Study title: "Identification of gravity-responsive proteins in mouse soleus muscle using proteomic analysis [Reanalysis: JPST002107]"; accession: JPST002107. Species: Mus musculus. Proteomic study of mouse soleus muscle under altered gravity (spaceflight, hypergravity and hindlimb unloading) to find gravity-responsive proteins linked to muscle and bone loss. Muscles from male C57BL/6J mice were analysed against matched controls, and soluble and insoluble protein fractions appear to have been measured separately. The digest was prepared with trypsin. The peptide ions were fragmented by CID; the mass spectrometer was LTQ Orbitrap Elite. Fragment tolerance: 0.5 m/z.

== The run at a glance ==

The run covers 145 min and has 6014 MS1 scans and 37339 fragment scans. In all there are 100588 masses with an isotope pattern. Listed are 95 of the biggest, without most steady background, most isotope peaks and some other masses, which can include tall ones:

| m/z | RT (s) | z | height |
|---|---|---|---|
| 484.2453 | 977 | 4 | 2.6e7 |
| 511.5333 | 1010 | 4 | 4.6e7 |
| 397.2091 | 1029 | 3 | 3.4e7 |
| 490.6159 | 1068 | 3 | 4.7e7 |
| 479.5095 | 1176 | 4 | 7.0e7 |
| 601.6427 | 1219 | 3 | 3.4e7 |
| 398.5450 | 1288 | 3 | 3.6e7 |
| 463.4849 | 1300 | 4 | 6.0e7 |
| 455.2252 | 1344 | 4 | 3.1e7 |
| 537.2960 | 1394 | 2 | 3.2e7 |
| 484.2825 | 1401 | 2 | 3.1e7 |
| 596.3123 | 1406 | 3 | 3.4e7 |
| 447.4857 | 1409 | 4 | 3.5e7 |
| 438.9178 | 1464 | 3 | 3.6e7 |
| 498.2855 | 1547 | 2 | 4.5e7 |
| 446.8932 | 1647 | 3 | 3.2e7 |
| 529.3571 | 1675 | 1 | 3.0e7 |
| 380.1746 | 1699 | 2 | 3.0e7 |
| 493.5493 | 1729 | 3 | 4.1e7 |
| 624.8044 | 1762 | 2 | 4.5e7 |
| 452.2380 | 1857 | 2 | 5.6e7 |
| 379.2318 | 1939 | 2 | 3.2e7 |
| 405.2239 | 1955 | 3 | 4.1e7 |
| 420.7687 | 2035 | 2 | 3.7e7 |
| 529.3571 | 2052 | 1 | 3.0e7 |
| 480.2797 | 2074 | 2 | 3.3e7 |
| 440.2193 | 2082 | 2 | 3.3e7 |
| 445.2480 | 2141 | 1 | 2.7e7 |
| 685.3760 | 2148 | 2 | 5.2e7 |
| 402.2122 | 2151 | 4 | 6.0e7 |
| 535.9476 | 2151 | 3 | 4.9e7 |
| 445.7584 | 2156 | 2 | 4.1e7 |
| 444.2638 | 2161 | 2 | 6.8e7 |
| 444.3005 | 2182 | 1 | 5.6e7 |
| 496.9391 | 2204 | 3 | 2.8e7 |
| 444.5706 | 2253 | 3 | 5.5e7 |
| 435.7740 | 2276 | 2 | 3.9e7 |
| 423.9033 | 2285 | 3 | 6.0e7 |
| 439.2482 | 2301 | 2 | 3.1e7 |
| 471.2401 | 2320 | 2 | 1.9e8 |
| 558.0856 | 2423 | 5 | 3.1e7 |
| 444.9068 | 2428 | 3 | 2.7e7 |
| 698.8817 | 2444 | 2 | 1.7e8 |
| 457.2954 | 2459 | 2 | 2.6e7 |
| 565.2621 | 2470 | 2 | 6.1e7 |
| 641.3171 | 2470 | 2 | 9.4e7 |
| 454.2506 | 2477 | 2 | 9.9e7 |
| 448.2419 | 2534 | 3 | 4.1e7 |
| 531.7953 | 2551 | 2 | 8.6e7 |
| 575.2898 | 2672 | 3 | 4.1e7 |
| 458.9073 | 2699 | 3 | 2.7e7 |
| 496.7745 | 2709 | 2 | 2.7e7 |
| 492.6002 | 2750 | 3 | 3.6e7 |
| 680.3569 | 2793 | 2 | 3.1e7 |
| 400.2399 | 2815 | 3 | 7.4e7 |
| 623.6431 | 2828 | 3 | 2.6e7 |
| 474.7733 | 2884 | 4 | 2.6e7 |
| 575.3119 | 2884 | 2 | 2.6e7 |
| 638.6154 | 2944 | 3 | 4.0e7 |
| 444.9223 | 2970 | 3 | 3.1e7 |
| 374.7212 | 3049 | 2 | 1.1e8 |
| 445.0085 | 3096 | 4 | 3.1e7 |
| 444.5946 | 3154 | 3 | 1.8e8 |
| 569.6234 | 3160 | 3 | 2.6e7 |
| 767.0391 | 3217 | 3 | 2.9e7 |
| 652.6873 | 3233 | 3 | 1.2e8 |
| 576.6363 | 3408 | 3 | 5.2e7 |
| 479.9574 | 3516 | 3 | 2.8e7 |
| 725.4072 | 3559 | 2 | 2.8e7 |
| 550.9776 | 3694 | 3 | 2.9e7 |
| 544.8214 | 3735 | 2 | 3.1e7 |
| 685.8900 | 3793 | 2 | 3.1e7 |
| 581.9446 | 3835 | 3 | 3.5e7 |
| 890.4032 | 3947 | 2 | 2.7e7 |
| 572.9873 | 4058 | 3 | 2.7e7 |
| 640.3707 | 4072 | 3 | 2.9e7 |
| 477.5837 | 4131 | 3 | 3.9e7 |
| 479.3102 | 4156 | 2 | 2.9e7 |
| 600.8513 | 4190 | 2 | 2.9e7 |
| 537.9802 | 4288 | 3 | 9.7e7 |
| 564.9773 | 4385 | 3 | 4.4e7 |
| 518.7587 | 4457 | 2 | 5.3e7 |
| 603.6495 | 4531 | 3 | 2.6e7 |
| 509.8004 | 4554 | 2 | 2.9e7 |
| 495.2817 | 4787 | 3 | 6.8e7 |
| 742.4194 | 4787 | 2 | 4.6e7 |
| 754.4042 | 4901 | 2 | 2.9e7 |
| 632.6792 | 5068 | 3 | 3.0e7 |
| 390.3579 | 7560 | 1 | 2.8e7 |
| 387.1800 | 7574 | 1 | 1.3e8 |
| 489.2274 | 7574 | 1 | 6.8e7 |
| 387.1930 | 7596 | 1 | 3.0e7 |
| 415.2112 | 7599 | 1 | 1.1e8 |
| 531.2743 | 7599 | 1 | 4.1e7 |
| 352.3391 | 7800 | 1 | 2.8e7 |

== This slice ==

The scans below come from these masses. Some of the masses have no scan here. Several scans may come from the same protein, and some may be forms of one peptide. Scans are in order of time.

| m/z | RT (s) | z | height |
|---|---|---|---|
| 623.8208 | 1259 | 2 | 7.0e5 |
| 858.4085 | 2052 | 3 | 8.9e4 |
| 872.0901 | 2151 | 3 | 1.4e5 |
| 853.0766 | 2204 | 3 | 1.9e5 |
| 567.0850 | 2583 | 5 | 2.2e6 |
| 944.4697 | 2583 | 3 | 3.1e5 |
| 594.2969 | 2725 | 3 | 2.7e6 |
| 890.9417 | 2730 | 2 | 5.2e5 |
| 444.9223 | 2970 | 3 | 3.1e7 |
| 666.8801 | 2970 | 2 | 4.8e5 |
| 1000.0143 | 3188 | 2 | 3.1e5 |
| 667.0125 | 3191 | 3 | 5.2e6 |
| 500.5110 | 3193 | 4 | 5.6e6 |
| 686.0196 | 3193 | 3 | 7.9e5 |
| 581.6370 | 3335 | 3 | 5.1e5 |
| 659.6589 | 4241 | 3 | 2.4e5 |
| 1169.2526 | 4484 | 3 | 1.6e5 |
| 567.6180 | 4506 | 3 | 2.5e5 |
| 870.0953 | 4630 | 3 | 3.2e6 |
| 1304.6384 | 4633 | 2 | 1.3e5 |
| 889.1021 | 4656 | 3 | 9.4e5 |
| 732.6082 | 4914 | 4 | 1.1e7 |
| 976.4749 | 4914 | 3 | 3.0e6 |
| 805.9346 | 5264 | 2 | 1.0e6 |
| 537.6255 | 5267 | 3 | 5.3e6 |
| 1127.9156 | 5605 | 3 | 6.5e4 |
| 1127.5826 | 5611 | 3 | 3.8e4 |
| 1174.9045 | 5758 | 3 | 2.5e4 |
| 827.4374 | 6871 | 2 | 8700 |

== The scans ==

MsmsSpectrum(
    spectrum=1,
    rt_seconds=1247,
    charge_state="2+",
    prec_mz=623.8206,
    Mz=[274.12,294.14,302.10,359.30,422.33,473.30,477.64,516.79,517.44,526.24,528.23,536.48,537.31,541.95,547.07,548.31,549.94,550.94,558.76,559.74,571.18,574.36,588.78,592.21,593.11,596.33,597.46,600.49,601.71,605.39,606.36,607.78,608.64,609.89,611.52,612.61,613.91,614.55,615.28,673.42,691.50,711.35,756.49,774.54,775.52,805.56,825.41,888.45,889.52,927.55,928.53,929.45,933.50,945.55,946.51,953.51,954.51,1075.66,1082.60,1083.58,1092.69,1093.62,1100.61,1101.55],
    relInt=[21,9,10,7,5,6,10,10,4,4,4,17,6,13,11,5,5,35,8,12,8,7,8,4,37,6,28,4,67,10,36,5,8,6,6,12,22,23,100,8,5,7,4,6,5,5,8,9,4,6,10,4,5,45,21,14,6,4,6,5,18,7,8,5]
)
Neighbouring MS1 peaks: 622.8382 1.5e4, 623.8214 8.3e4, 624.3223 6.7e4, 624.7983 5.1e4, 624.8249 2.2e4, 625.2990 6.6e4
Interpreted peaks: 274.12: a2, 294.14: y2, 302.10: b2, 359.30: b3, 422.33: y3, 473.30: b4, 536.48: y4, 537.31: y4 M+1, 547.07: y9++, 550.94: b9++, 574.36: b5, 615.28: p-H2O++, 673.42: y5, 711.35: b6, 756.49: y6-H2O, 774.54: y6, 825.41: b7, 888.45: y7, 889.52: y7 M+1, 927.55: y8-H2O, 928.53: y8-NH3, 929.45: y8-NH3 M+1, 945.55: y8, 946.51: y8 M+1, 953.51: b8, 954.51: b8 M+1, 1075.66: y9-NH3, 1082.60: b9-H2O, 1092.69: y9, 1093.62: y9 M+1, 1100.61: b9, 1101.55: b9 M+1
Possible identities:
  [Carbamidomethyl]-PFGNTHNKFK 80%
From: Creatine kinase M-type (Ckm, P07310), if the peptide is right

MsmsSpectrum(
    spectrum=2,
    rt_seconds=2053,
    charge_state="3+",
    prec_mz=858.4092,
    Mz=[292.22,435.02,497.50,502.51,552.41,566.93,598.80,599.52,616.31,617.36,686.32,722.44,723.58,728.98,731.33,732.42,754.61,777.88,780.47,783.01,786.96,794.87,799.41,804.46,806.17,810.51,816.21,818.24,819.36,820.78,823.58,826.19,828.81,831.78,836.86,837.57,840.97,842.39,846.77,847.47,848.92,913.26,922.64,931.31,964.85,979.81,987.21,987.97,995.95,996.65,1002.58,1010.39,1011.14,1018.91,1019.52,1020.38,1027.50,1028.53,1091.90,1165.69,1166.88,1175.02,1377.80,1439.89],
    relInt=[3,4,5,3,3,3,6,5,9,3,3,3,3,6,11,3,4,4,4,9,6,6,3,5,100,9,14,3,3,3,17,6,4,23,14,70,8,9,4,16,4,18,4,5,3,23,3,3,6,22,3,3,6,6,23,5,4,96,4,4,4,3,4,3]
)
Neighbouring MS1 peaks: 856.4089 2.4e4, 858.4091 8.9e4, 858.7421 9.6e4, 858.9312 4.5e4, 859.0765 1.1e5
Interpreted peaks: 598.80: y10++, 616.31: b5, 731.33: y6, 732.42: y6 M+1, 783.01: y19+++, 913.26: b15-H2O++, 979.81: y16++, 996.65: y8, 1002.58: b8, 1165.69: b9, 1377.80: b11
Possible identities:
  LNYKPQEEYPDLSKHNN[Deamidated]HM[Oxidation]AK 20%
  LNYKPQEEYPDLSKHN[Deamidated]NHM[Oxidation]AK 20%
The doubt is over which residue is modified.
From: Creatine kinase M-type (Ckm, P07310), if the peptide is right

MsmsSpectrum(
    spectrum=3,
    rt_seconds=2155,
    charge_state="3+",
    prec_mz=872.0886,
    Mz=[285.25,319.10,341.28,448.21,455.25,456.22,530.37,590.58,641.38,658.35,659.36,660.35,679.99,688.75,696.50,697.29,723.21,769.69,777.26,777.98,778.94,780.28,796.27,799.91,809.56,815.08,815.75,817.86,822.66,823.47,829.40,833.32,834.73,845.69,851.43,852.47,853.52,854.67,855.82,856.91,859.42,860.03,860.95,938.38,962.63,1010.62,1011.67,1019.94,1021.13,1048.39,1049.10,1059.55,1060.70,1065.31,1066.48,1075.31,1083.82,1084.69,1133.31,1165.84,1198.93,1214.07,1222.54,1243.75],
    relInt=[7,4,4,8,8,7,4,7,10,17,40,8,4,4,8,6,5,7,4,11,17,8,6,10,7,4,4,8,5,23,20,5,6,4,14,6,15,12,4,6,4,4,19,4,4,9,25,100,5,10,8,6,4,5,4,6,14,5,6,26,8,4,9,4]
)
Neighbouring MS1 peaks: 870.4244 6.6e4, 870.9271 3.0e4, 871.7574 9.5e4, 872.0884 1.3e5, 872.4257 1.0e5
Interpreted peaks: none
Possible identities: not identified

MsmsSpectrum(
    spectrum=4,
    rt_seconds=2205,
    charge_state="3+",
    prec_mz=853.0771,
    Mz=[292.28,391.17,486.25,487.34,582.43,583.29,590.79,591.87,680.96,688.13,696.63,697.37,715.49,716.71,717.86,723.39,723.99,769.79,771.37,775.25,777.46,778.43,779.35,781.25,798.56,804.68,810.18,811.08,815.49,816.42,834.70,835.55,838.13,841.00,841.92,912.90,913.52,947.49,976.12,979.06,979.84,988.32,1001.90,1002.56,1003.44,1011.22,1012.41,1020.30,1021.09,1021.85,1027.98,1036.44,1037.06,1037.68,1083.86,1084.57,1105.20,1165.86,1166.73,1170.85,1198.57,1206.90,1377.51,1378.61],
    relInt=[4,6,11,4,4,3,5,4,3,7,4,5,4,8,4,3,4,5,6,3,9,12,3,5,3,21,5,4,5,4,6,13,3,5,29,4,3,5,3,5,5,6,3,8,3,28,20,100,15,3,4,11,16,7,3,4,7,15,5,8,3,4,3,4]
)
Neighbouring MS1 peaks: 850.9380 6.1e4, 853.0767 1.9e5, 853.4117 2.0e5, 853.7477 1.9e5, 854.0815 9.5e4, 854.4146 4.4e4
Interpreted peaks: 391.17: b3, 486.25: y4, 487.34: y4 M+1, 590.79: y10++, 715.49: y6, 777.46: y19+++, 778.43: y13++, 804.68: b20+++, 835.55: y7-NH3, 979.06: b16++, 1002.56: b8, 1003.44: b8 M+1, 1011.22: y17-H2O++, 1020.30: y17++, 1036.44: b17++, 1105.20: b18++, 1165.86: y19++, 1377.51: b11
Possible identities:
  LNYKPQEEYPDLSKHNN[Deamidated]HMAK 65%
  LNYKPQEEYPDLSKHN[Deamidated]NHMAK 30%
The doubt is over which residue is modified.
From: Creatine kinase M-type (Ckm, P07310)

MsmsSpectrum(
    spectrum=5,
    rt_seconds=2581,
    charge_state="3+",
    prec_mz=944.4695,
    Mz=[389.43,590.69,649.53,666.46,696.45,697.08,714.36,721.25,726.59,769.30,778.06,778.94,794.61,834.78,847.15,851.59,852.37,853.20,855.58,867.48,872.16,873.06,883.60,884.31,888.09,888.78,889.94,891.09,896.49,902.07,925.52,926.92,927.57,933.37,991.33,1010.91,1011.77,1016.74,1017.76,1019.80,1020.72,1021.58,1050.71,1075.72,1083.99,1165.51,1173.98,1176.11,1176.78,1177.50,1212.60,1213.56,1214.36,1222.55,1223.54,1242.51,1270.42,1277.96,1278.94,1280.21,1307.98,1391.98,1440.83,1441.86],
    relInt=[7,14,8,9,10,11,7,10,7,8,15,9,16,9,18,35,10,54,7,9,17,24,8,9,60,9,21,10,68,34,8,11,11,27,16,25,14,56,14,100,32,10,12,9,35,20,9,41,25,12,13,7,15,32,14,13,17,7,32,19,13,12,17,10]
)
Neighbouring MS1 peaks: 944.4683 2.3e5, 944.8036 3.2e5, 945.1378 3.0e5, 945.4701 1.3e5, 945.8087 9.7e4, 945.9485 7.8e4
Interpreted peaks: 389.43: b3, 590.69: y10++, 649.53: b5-NH3, 666.46: b5, 696.45: y12++ or y6-H2O, 714.36: y6, 721.25: b11++, 778.06: y13++, 794.61: b6, 851.59: y7, 853.20: y21+++, 883.60: b14++, 991.33: b16++, 1019.80: y17++ or b8, 1050.71: b17-H2O++, 1083.99: y18++, 1173.98: b19++, 1222.55: y20++, 1242.51: b20++, 1277.96: b10, 1278.94: y21++, 1307.98: b21++, 1391.98: y12, 1440.83: b11, 1441.86: b11 M+1
Possible identities:
  FKLNYKPQEEYPDLSKHNNHMAK 99%
From: Creatine kinase M-type (Ckm, P07310)

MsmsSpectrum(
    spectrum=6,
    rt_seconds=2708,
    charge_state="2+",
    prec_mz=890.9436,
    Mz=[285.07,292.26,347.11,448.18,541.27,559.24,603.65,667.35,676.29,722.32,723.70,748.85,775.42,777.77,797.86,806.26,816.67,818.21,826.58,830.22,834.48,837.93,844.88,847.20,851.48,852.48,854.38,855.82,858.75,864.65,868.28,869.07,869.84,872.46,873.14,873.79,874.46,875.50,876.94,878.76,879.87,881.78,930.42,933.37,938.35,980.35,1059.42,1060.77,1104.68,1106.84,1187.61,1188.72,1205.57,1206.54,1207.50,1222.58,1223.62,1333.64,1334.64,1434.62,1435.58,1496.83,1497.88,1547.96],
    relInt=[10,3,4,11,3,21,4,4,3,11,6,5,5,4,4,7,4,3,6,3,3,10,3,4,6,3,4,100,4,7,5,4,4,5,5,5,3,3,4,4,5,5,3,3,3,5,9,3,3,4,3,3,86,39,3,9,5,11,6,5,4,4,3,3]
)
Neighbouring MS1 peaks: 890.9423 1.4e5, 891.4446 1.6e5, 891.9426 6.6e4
Interpreted peaks: 285.07: b2, 347.11: y3, 448.18: b3, 541.27: y5-H2O, 559.24: y5 or b4-NH3, 667.35: y11++, 722.32: y6, 748.85: y12++, 851.48: y7, 852.48: y7 M+1, 930.42: b7, 980.35: y8, 1059.42: b8, 1187.61: y10-H2O, 1205.57: y10, 1206.54: y10 M+1, 1222.58: b9, 1223.62: b9 M+1, 1333.64: y11, 1334.64: y11 M+1, 1434.62: b11, 1435.58: b11 M+1, 1496.83: y12, 1497.88: y12 M+1
Possible identities:
  [Carbamidomethyl]-LNYKPQEEYPDLSK 85%
From: Creatine kinase M-type (Ckm, P07310)

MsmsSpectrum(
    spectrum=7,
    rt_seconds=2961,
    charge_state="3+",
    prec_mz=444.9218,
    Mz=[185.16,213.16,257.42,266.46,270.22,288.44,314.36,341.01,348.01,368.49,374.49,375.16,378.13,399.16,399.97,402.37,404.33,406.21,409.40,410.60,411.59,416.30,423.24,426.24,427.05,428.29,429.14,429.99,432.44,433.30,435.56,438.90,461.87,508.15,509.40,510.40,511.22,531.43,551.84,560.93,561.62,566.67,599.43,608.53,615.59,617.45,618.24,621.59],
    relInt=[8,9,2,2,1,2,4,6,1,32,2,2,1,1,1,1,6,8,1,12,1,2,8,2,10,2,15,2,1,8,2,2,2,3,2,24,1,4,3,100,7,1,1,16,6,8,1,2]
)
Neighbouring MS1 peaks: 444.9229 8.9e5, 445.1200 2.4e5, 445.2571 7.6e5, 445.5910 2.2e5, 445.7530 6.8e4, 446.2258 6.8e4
Interpreted peaks: 185.16: a2, 213.16: b2, 266.46: y4++, 314.36: b3, 368.49: y9-H2O+++, 404.33: y6++, 461.87: y7++, 510.40: y8++, 531.43: y4, 560.93: y9++, 608.53: y10-H2O++, 617.45: y10++
Possible identities:
  VLTPDLYN[Deamidated]KLR 99%
From: Creatine kinase M-type (Ckm, P07310)

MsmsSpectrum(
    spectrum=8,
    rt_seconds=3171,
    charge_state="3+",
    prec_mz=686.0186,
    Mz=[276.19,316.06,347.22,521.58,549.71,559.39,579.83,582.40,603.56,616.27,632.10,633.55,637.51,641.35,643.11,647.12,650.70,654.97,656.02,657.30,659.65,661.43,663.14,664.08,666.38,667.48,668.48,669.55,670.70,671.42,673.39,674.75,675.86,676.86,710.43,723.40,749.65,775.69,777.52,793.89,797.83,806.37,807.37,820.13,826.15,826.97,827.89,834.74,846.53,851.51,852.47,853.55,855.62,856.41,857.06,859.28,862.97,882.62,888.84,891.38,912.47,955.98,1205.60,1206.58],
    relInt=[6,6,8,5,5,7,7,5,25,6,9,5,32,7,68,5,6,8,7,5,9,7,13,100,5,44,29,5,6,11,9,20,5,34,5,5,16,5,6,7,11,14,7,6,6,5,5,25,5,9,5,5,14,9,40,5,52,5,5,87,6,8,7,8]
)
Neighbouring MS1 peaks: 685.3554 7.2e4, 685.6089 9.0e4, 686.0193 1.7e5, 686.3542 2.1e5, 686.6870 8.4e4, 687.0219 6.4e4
Relative to scan 5, this peptide measures about 775.35 Da lighter. The peaks in common include that scan's b5. Moved by the same mass, divided by the ion's charge: that scan's y20++ to 834.74 (y13++ here), y21++ to 891.38 (y14++ here).
Interpreted peaks: 276.19: b2, 347.22: y3, 559.39: y5, 603.56: y10++ or b9++, 666.38: b5, 749.65: b11++, 777.52: y12++, 797.83: b12++, 834.74: y13++, 851.51: y7 or b6, 855.62: b13++, 891.38: y14++
Possible identities:
  FKLNYK[Carbamidomethyl]PQEEYPDLSK 65%
  FKLNYKPQE[Carbamidomethyl]EYPDLSK 5%
The doubt is over which residue is modified.
From: Creatine kinase M-type (Ckm, P07310), if the peptide is right

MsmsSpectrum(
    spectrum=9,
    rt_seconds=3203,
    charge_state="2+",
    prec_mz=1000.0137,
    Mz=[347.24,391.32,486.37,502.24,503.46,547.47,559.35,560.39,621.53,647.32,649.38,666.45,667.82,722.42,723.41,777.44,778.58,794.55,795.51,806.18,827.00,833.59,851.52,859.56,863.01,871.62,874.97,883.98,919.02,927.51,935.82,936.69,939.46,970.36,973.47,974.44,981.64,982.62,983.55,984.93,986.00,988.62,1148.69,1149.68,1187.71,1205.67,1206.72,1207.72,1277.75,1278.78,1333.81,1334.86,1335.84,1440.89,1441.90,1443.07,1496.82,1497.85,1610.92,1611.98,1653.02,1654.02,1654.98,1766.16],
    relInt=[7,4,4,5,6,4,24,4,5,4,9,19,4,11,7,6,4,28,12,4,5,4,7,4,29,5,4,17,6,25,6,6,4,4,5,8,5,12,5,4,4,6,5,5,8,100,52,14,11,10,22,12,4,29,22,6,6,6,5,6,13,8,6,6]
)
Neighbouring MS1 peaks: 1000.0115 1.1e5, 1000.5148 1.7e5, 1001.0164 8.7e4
Compared with scan 6, the neutral mass is about 218.14 Da heavier. Shared peaks include that scan's y3, y6, y7, y10, y11 and y12. Shifted by that mass: scan 6's b2 to 503.46 (b4 here), b3 to 666.45 (b5 here), b7 to 1148.69 (b9 here), b8 to 1277.75 (b10 here), b9 to 1440.89 (b11 here).
Interpreted peaks: 347.24: y3, 486.37: b4-NH3, 503.46: b4, 559.35: y5, 560.39: y5 M+1, 649.38: b5-NH3, 666.45: b5, 722.42: y6, 777.44: b6-NH3, 794.55: b6, 795.51: b6 M+1, 806.18: y13++, 827.00: b13++, 833.59: y7-H2O, 851.52: y7, 1148.69: b9, 1187.71: y10-H2O, 1205.67: y10, 1206.72: y10 M+1, 1277.75: b10, 1278.78: b10 M+1, 1333.81: y11, 1334.86: y11 M+1, 1440.89: b11, 1441.90: b11 M+1, 1496.82: y12, 1497.85: y12 M+1, 1610.92: y13, 1611.98: y13 M+1, 1653.02: b13, 1654.02: b13 M+1
Possible identities:
  FKLNYKPQEEYPDLSK 99%
From: Creatine kinase M-type (Ckm, P07310)

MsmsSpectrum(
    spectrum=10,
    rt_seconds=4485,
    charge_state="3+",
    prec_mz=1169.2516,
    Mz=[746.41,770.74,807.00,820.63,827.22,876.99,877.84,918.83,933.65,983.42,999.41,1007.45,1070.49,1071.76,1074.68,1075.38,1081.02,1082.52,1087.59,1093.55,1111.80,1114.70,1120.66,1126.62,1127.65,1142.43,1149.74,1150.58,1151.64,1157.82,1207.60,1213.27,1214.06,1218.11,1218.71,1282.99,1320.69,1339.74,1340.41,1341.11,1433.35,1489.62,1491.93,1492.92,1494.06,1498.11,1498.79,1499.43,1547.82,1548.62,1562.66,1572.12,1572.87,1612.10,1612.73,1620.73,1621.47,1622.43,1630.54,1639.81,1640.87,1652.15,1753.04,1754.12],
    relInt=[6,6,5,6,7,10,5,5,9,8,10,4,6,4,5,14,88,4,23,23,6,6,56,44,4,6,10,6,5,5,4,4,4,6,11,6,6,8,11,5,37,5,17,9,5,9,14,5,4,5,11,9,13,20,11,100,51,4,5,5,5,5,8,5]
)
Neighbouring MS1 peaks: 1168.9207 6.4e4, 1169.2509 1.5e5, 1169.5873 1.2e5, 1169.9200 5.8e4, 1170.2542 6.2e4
Interpreted peaks: 746.41: y15++, 827.22: b7, 876.99: y17++ or b15++, 933.65: y18++, 999.41: y27+++, 1007.45: b17++, 1070.49: b9, 1081.02: y29+++ or y11, 1087.59: b30+++, 1093.55: y21++, 1126.62: y30+++, 1149.74: y22++, 1207.60: b10, 1213.27: b21++, 1218.11: y23++, 1339.74: y25++, 1491.93: y15, 1492.92: y15 M+1, 1498.11: y27++, 1572.12: y28++, 1620.73: y29++, 1621.47: b30-H2O++, 1630.54: b30++, 1639.81: b14, 1640.87: b14 M+1
Possible identities:
  AGHPFMWNEHLGYVLTC[Carbamidomethyl]PSNLGTGLRGGVHVK as its M+1 isotope 25%
  AGHPFMWNEHLGYVLTC[Carbamidomethyl]PSN[Deamidated]LGTGLRGGVHVK 20%
  AGHPFMWN[Deamidated]EHLGYVLTC[Carbamidomethyl]PSNLGTGLRGGVHVK 10%
From: Creatine kinase M-type (Ckm, P07310), if the peptide is right

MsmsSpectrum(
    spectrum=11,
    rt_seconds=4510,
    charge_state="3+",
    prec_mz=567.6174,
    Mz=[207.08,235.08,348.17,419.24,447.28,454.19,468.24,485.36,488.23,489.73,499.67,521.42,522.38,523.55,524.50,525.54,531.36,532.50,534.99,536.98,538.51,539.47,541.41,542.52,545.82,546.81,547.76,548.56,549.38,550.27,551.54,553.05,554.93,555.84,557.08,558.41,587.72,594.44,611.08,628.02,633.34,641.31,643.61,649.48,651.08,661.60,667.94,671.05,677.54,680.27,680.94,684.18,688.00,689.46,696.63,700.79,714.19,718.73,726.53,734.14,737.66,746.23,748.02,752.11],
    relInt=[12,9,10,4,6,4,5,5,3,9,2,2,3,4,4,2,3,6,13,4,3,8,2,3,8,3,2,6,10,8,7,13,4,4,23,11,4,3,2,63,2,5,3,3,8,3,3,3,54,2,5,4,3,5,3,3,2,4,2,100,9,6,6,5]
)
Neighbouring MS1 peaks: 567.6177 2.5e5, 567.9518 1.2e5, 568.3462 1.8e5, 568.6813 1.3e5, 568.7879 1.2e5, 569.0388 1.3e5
Interpreted peaks: 207.08: a2, 235.08: b2, 348.17: b3, 447.28: b4, 489.73: y11+++, 534.99: y8++, 553.05: b9++, 628.02: y9++, 633.34: b5, 677.54: y10++, 734.14: y11++
Possible identities:
  SFLVWVNEEDH[Carbamidomethyl]LR 30%
  SFLVWVNEE[Carbamidomethyl]DHLR 30%
  SFLVWVNEED[Carbamidomethyl]HLR 10%
The doubt is over which residue is modified.
From: Creatine kinase M-type (Ckm, P07310), if the peptide is right

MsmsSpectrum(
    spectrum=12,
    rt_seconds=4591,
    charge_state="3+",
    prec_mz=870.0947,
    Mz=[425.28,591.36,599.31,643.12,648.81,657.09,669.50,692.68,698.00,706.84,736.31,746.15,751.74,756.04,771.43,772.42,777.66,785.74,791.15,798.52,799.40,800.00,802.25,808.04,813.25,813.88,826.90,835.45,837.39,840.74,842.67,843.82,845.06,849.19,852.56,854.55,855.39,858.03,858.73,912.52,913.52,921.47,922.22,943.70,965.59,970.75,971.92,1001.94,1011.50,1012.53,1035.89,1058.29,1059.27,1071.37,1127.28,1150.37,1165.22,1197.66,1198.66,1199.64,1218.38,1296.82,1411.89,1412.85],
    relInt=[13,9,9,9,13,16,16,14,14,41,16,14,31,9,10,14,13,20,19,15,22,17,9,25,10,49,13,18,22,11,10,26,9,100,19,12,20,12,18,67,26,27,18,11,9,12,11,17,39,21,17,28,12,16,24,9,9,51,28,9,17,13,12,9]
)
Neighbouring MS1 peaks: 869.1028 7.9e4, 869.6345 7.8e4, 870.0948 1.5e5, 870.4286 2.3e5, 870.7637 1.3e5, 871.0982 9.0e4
Interpreted peaks: 425.28: y3, 648.81: y10++, 657.09: b11++, 669.50: y5, 706.84: b12++, 751.74: y18+++, 798.52: y6, 799.40: b13++, 837.39: b7, 849.19: b14++, 912.52: y7, 913.52: y7 M+1, 943.70: y15++, 965.59: b8, 970.75: b16++, 1011.50: y8, 1012.53: y8 M+1, 1058.29: y17++, 1197.66: y9, 1198.66: y9 M+1, 1296.82: y10, 1411.89: b12, 1412.85: b12 M+1
Possible identities:
  GIWHNDNKSFLVWVNEEDHLR 99%
From: Creatine kinase M-type (Ckm, P07310)

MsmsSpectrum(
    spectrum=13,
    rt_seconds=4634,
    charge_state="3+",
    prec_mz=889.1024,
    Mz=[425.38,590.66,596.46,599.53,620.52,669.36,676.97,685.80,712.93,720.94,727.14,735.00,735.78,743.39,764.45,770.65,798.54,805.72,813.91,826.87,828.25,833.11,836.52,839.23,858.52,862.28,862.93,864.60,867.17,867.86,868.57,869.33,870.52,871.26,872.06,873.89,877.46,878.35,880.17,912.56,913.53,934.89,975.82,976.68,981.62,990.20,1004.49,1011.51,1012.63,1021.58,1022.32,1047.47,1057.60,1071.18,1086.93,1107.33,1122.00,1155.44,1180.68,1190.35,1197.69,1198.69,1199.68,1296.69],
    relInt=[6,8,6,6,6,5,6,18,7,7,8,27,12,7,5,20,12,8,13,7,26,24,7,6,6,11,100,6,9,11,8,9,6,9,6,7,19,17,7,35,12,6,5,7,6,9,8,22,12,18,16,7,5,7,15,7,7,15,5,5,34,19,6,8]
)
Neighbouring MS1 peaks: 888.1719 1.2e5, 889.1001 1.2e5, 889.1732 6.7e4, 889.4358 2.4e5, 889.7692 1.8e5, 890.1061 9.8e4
Interpreted peaks: 425.38: y3, 599.53: y9++, 669.36: y5, 685.80: b11++, 735.00: b12++, 798.54: y6, 828.25: b13++, 877.46: b14++, 912.56: y7, 913.53: y7 M+1, 990.20: b16-H2O++, 1004.49: b8-H2O, 1011.51: y8, 1012.63: y8 M+1, 1086.93: y17++, 1155.44: y18++, 1197.69: y9, 1198.69: y9 M+1, 1296.69: y10
Possible identities:
  GIWHNDNK[Carbamidomethyl]SFLVWVNEEDHLR 30%
  [Carbamidomethyl]-GIWHNDNKSFLVWVNEEDHLR 15%
  GIWH[Carbamidomethyl]NDNKSFLVWVNEEDHLR 15%
  GIWHND[Carbamidomethyl]NKSFLVWVNEEDHLR 10%
The doubt is over which residue is modified.
From: Creatine kinase M-type (Ckm, P07310), if the peptide is right

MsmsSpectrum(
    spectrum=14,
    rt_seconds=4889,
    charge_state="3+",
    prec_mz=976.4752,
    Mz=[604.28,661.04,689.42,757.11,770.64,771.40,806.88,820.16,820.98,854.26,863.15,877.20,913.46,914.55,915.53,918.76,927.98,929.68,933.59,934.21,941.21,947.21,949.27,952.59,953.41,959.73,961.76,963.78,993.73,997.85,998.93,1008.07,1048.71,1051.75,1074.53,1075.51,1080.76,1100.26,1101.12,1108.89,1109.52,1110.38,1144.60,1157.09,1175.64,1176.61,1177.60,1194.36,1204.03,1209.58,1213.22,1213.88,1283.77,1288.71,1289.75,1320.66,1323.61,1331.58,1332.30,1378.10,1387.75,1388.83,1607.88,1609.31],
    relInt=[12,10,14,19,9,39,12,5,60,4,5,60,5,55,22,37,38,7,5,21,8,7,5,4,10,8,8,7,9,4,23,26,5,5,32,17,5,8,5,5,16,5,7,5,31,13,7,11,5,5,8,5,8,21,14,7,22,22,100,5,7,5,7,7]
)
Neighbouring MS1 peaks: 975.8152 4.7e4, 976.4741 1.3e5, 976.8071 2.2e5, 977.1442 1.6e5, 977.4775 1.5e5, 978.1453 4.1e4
Interpreted peaks: 604.28: b10++, 661.04: b11++, 689.42: b12++, 770.64: b13++, 806.88: y21+++, 877.20: b15++, 913.46: a8, 914.55: y9, 915.53: y9 M+1, 918.76: b25+++ or b16-H2O++, 929.68: y17++, 934.21: y24+++, 998.93: b17-NH3++ or b17-H2O++, 1074.53: y10, 1075.51: y10 M+1, 1175.64: y11, 1176.61: y11 M+1, 1209.58: y21++, 1213.22: b21++, 1288.71: y12, 1289.75: y12 M+1, 1331.58: y23++, 1387.75: y13, 1388.83: y13 M+1, 1607.88: y15
Possible identities:
  AGHPFMWNEHLGYVLTC[Carbamidomethyl]PSNLGTGLR 99%
From: Creatine kinase M-type (Ckm, P07310)

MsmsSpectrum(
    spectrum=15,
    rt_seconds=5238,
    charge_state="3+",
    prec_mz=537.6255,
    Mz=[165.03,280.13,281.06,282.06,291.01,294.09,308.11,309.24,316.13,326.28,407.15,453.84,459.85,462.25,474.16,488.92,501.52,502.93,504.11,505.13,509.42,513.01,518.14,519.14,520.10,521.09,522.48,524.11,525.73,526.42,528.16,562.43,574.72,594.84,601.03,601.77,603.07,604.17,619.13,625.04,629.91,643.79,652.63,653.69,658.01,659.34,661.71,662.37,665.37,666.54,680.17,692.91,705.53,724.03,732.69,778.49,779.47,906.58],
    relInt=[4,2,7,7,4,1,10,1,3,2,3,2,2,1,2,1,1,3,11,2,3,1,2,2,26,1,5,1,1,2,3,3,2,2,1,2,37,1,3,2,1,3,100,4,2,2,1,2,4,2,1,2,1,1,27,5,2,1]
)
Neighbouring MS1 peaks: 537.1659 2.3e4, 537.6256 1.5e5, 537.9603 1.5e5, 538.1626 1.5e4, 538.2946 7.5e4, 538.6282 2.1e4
Interpreted peaks: 308.11: b2, 407.15: b3, 603.07: y10++ or b10++, 652.63: y11++, 665.37: y5, 666.54: y5 M+1, 732.69: y12++ or b12++, 778.49: y6, 779.47: y6 M+1
Possible identities:
  FC[Carbamidomethyl]VGLQKIEEIFK 99%
From: Creatine kinase M-type (Ckm, P07310)

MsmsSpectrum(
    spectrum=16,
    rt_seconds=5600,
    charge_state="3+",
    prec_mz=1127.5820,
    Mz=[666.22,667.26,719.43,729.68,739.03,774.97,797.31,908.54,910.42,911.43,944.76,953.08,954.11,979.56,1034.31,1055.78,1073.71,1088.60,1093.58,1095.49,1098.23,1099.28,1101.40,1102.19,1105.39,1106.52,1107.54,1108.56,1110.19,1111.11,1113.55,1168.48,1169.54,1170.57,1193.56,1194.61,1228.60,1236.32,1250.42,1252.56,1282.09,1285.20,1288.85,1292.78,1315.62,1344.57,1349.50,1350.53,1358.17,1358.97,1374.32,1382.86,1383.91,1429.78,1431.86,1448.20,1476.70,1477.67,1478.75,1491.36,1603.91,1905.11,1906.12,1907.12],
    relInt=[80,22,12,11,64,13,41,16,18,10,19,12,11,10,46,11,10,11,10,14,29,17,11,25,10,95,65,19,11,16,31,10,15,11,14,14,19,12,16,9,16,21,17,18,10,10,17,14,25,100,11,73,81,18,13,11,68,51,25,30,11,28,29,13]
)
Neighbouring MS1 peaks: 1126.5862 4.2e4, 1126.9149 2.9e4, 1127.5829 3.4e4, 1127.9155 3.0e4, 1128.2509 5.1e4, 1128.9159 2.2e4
Interpreted peaks: 666.22: y5, 667.26: y5 M+1, 739.03: y13++, 797.31: y6, 908.54: b17-H2O++ or b9-H2O, 910.42: y7, 911.43: y7 M+1, 953.08: b18++, 1034.31: y19++, 1073.71: b10, 1098.23: y20++, 1106.52: y9, 1107.54: y9 M+1, 1193.56: y10, 1228.60: y22++, 1236.32: b24++, 1292.78: b25++, 1358.17: b26++, 1382.86: y25++, 1476.70: y13, 1477.67: y13 M+1, 1603.91: b30++, 1905.11: b18, 1906.12: b18 M+1
Possible identities:
  STVLSEPVLFLKPSTAYAPEGSPVLMPAYC[Carbamidomethyl]R 90%
From: Oxaloacetate tautomerase FAHD1, mitochondrial (Fahd1, Q8R0F8)

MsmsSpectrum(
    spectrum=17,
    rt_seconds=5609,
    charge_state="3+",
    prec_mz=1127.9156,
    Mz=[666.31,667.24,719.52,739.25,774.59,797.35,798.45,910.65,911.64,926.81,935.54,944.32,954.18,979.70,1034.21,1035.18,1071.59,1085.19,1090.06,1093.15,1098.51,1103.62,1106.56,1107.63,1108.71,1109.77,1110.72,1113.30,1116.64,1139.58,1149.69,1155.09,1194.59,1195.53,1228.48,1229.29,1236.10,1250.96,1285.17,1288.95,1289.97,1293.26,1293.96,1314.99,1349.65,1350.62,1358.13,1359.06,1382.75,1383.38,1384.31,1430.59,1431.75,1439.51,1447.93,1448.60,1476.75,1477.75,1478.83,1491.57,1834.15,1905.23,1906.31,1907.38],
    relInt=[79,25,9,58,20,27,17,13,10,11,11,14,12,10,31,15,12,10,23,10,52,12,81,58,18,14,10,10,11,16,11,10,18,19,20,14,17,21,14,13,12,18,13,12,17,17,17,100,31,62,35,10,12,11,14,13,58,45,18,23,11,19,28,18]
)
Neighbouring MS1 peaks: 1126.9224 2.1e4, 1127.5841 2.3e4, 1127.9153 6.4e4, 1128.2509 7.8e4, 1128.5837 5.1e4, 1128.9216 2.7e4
Interpreted peaks: none
Possible identities: no peptide assigned

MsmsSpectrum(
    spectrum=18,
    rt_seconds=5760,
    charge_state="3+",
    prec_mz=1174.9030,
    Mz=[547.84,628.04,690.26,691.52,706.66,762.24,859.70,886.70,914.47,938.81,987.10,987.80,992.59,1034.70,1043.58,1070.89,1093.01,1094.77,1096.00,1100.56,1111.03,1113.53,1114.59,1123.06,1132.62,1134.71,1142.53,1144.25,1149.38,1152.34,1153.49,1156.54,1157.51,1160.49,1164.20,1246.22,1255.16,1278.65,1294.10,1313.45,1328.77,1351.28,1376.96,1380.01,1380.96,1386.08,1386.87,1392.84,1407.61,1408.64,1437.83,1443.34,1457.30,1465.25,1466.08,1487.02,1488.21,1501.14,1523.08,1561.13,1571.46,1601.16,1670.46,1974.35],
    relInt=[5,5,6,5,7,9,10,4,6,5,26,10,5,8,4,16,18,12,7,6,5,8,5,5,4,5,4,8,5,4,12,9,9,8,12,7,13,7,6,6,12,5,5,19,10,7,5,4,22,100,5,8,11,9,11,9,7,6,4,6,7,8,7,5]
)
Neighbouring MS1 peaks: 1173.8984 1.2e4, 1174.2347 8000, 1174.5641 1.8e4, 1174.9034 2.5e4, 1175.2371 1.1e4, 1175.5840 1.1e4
Interpreted peaks: none
Possible identities: not identified

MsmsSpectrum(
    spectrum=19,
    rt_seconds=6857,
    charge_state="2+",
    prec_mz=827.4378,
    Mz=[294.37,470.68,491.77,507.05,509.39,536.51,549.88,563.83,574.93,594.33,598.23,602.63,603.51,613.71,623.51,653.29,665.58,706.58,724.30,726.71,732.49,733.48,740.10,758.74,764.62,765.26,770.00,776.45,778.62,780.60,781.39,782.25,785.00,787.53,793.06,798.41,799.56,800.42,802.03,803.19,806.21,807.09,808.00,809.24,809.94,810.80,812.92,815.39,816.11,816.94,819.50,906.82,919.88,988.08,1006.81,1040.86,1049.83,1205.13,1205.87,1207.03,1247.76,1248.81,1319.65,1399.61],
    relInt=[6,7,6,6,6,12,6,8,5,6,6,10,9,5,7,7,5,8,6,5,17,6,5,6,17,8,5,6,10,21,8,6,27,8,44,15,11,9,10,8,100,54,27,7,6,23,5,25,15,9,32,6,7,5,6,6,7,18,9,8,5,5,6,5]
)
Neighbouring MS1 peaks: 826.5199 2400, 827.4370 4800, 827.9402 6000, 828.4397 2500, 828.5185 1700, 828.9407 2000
Interpreted peaks: 294.37: y2, 536.51: y4, 665.58: y5, 732.49: y12++, 778.62: y6, 906.82: y7, 1205.13: y10, 1247.76: b10
Possible identities:
  [Carbamyl]-FC[Carbamidomethyl]VGLQKIEEIFK 40%
From: Creatine kinase M-type (Ckm, P07310), if the peptide is right

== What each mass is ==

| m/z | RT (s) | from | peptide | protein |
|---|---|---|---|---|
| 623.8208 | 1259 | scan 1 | [Carbamidomethyl]-PFGNTHNKFK (uncertain) | Ckm, if the peptide is right |
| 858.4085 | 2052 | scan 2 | LNYKPQEEYPDLSKHNN[Deamidated]HM[Oxidation]AK (only a guess) | Ckm, if the peptide is right |
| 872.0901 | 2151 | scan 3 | unknown | - |
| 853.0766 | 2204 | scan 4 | LNYKPQEEYPDLSKHNN[Deamidated]HMAK (site uncertain) | Ckm |
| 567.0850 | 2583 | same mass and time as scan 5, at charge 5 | FKLNYKPQEEYPDLSKHNNHMAK | Ckm |
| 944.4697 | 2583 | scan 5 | FKLNYKPQEEYPDLSKHNNHMAK | Ckm |
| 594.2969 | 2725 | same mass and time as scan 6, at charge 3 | [Carbamidomethyl]-LNYKPQEEYPDLSK | Ckm |
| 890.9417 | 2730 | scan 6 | [Carbamidomethyl]-LNYKPQEEYPDLSK | Ckm |
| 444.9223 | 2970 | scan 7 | VLTPDLYN[Deamidated]KLR | Ckm |
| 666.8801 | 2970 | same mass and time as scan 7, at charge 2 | VLTPDLYN[Deamidated]KLR | Ckm |
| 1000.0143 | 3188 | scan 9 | FKLNYKPQEEYPDLSK | Ckm |
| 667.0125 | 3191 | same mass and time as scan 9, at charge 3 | FKLNYKPQEEYPDLSK | Ckm |
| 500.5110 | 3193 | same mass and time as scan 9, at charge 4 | FKLNYKPQEEYPDLSK | Ckm |
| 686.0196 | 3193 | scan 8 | FKLNYK[Carbamidomethyl]PQEEYPDLSK (uncertain) | Ckm, if the peptide is right |
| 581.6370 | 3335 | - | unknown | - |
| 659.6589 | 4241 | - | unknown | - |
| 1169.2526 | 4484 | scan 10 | AGHPFMWNEHLGYVLTC[Carbamidomethyl]PSNLGTGLRGGVHVK as its M+1 isotope (only a guess) | Ckm, if the peptide is right |
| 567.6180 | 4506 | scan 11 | SFLVWVNEEDH[Carbamidomethyl]LR (only a guess) | Ckm, if the peptide is right |
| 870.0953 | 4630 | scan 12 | GIWHNDNKSFLVWVNEEDHLR | Ckm |
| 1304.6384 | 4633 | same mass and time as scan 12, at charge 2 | GIWHNDNKSFLVWVNEEDHLR | Ckm |
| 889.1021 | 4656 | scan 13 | GIWHNDNK[Carbamidomethyl]SFLVWVNEEDHLR (only a guess) | Ckm, if the peptide is right |
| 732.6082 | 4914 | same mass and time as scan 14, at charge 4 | AGHPFMWNEHLGYVLTC[Carbamidomethyl]PSNLGTGLR | Ckm |
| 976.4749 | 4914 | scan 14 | AGHPFMWNEHLGYVLTC[Carbamidomethyl]PSNLGTGLR | Ckm |
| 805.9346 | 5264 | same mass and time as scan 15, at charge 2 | FC[Carbamidomethyl]VGLQKIEEIFK | Ckm |
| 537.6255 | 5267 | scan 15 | FC[Carbamidomethyl]VGLQKIEEIFK | Ckm |
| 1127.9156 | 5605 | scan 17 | unknown | - |
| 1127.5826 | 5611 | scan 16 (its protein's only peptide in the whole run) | STVLSEPVLFLKPSTAYAPEGSPVLMPAYC[Carbamidomethyl]R | Fahd1 (rests on one peptide) |
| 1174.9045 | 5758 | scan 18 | unknown | - |
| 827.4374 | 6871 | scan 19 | [Carbamyl]-FC[Carbamidomethyl]VGLQKIEEIFK (only a guess) | Ckm, if the peptide is right |

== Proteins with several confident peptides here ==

- Scans 4, 5, 6, 7, 9, 12, 14 and 15: 8 peptides of Creatine kinase M-type (Ckm, P07310). These scans cover residues 10-43, 216-236, 253-265 and 267-292 of its 381 residues. Scans 1, 2, 8, 10, 11, 13 and 19 may belong here too.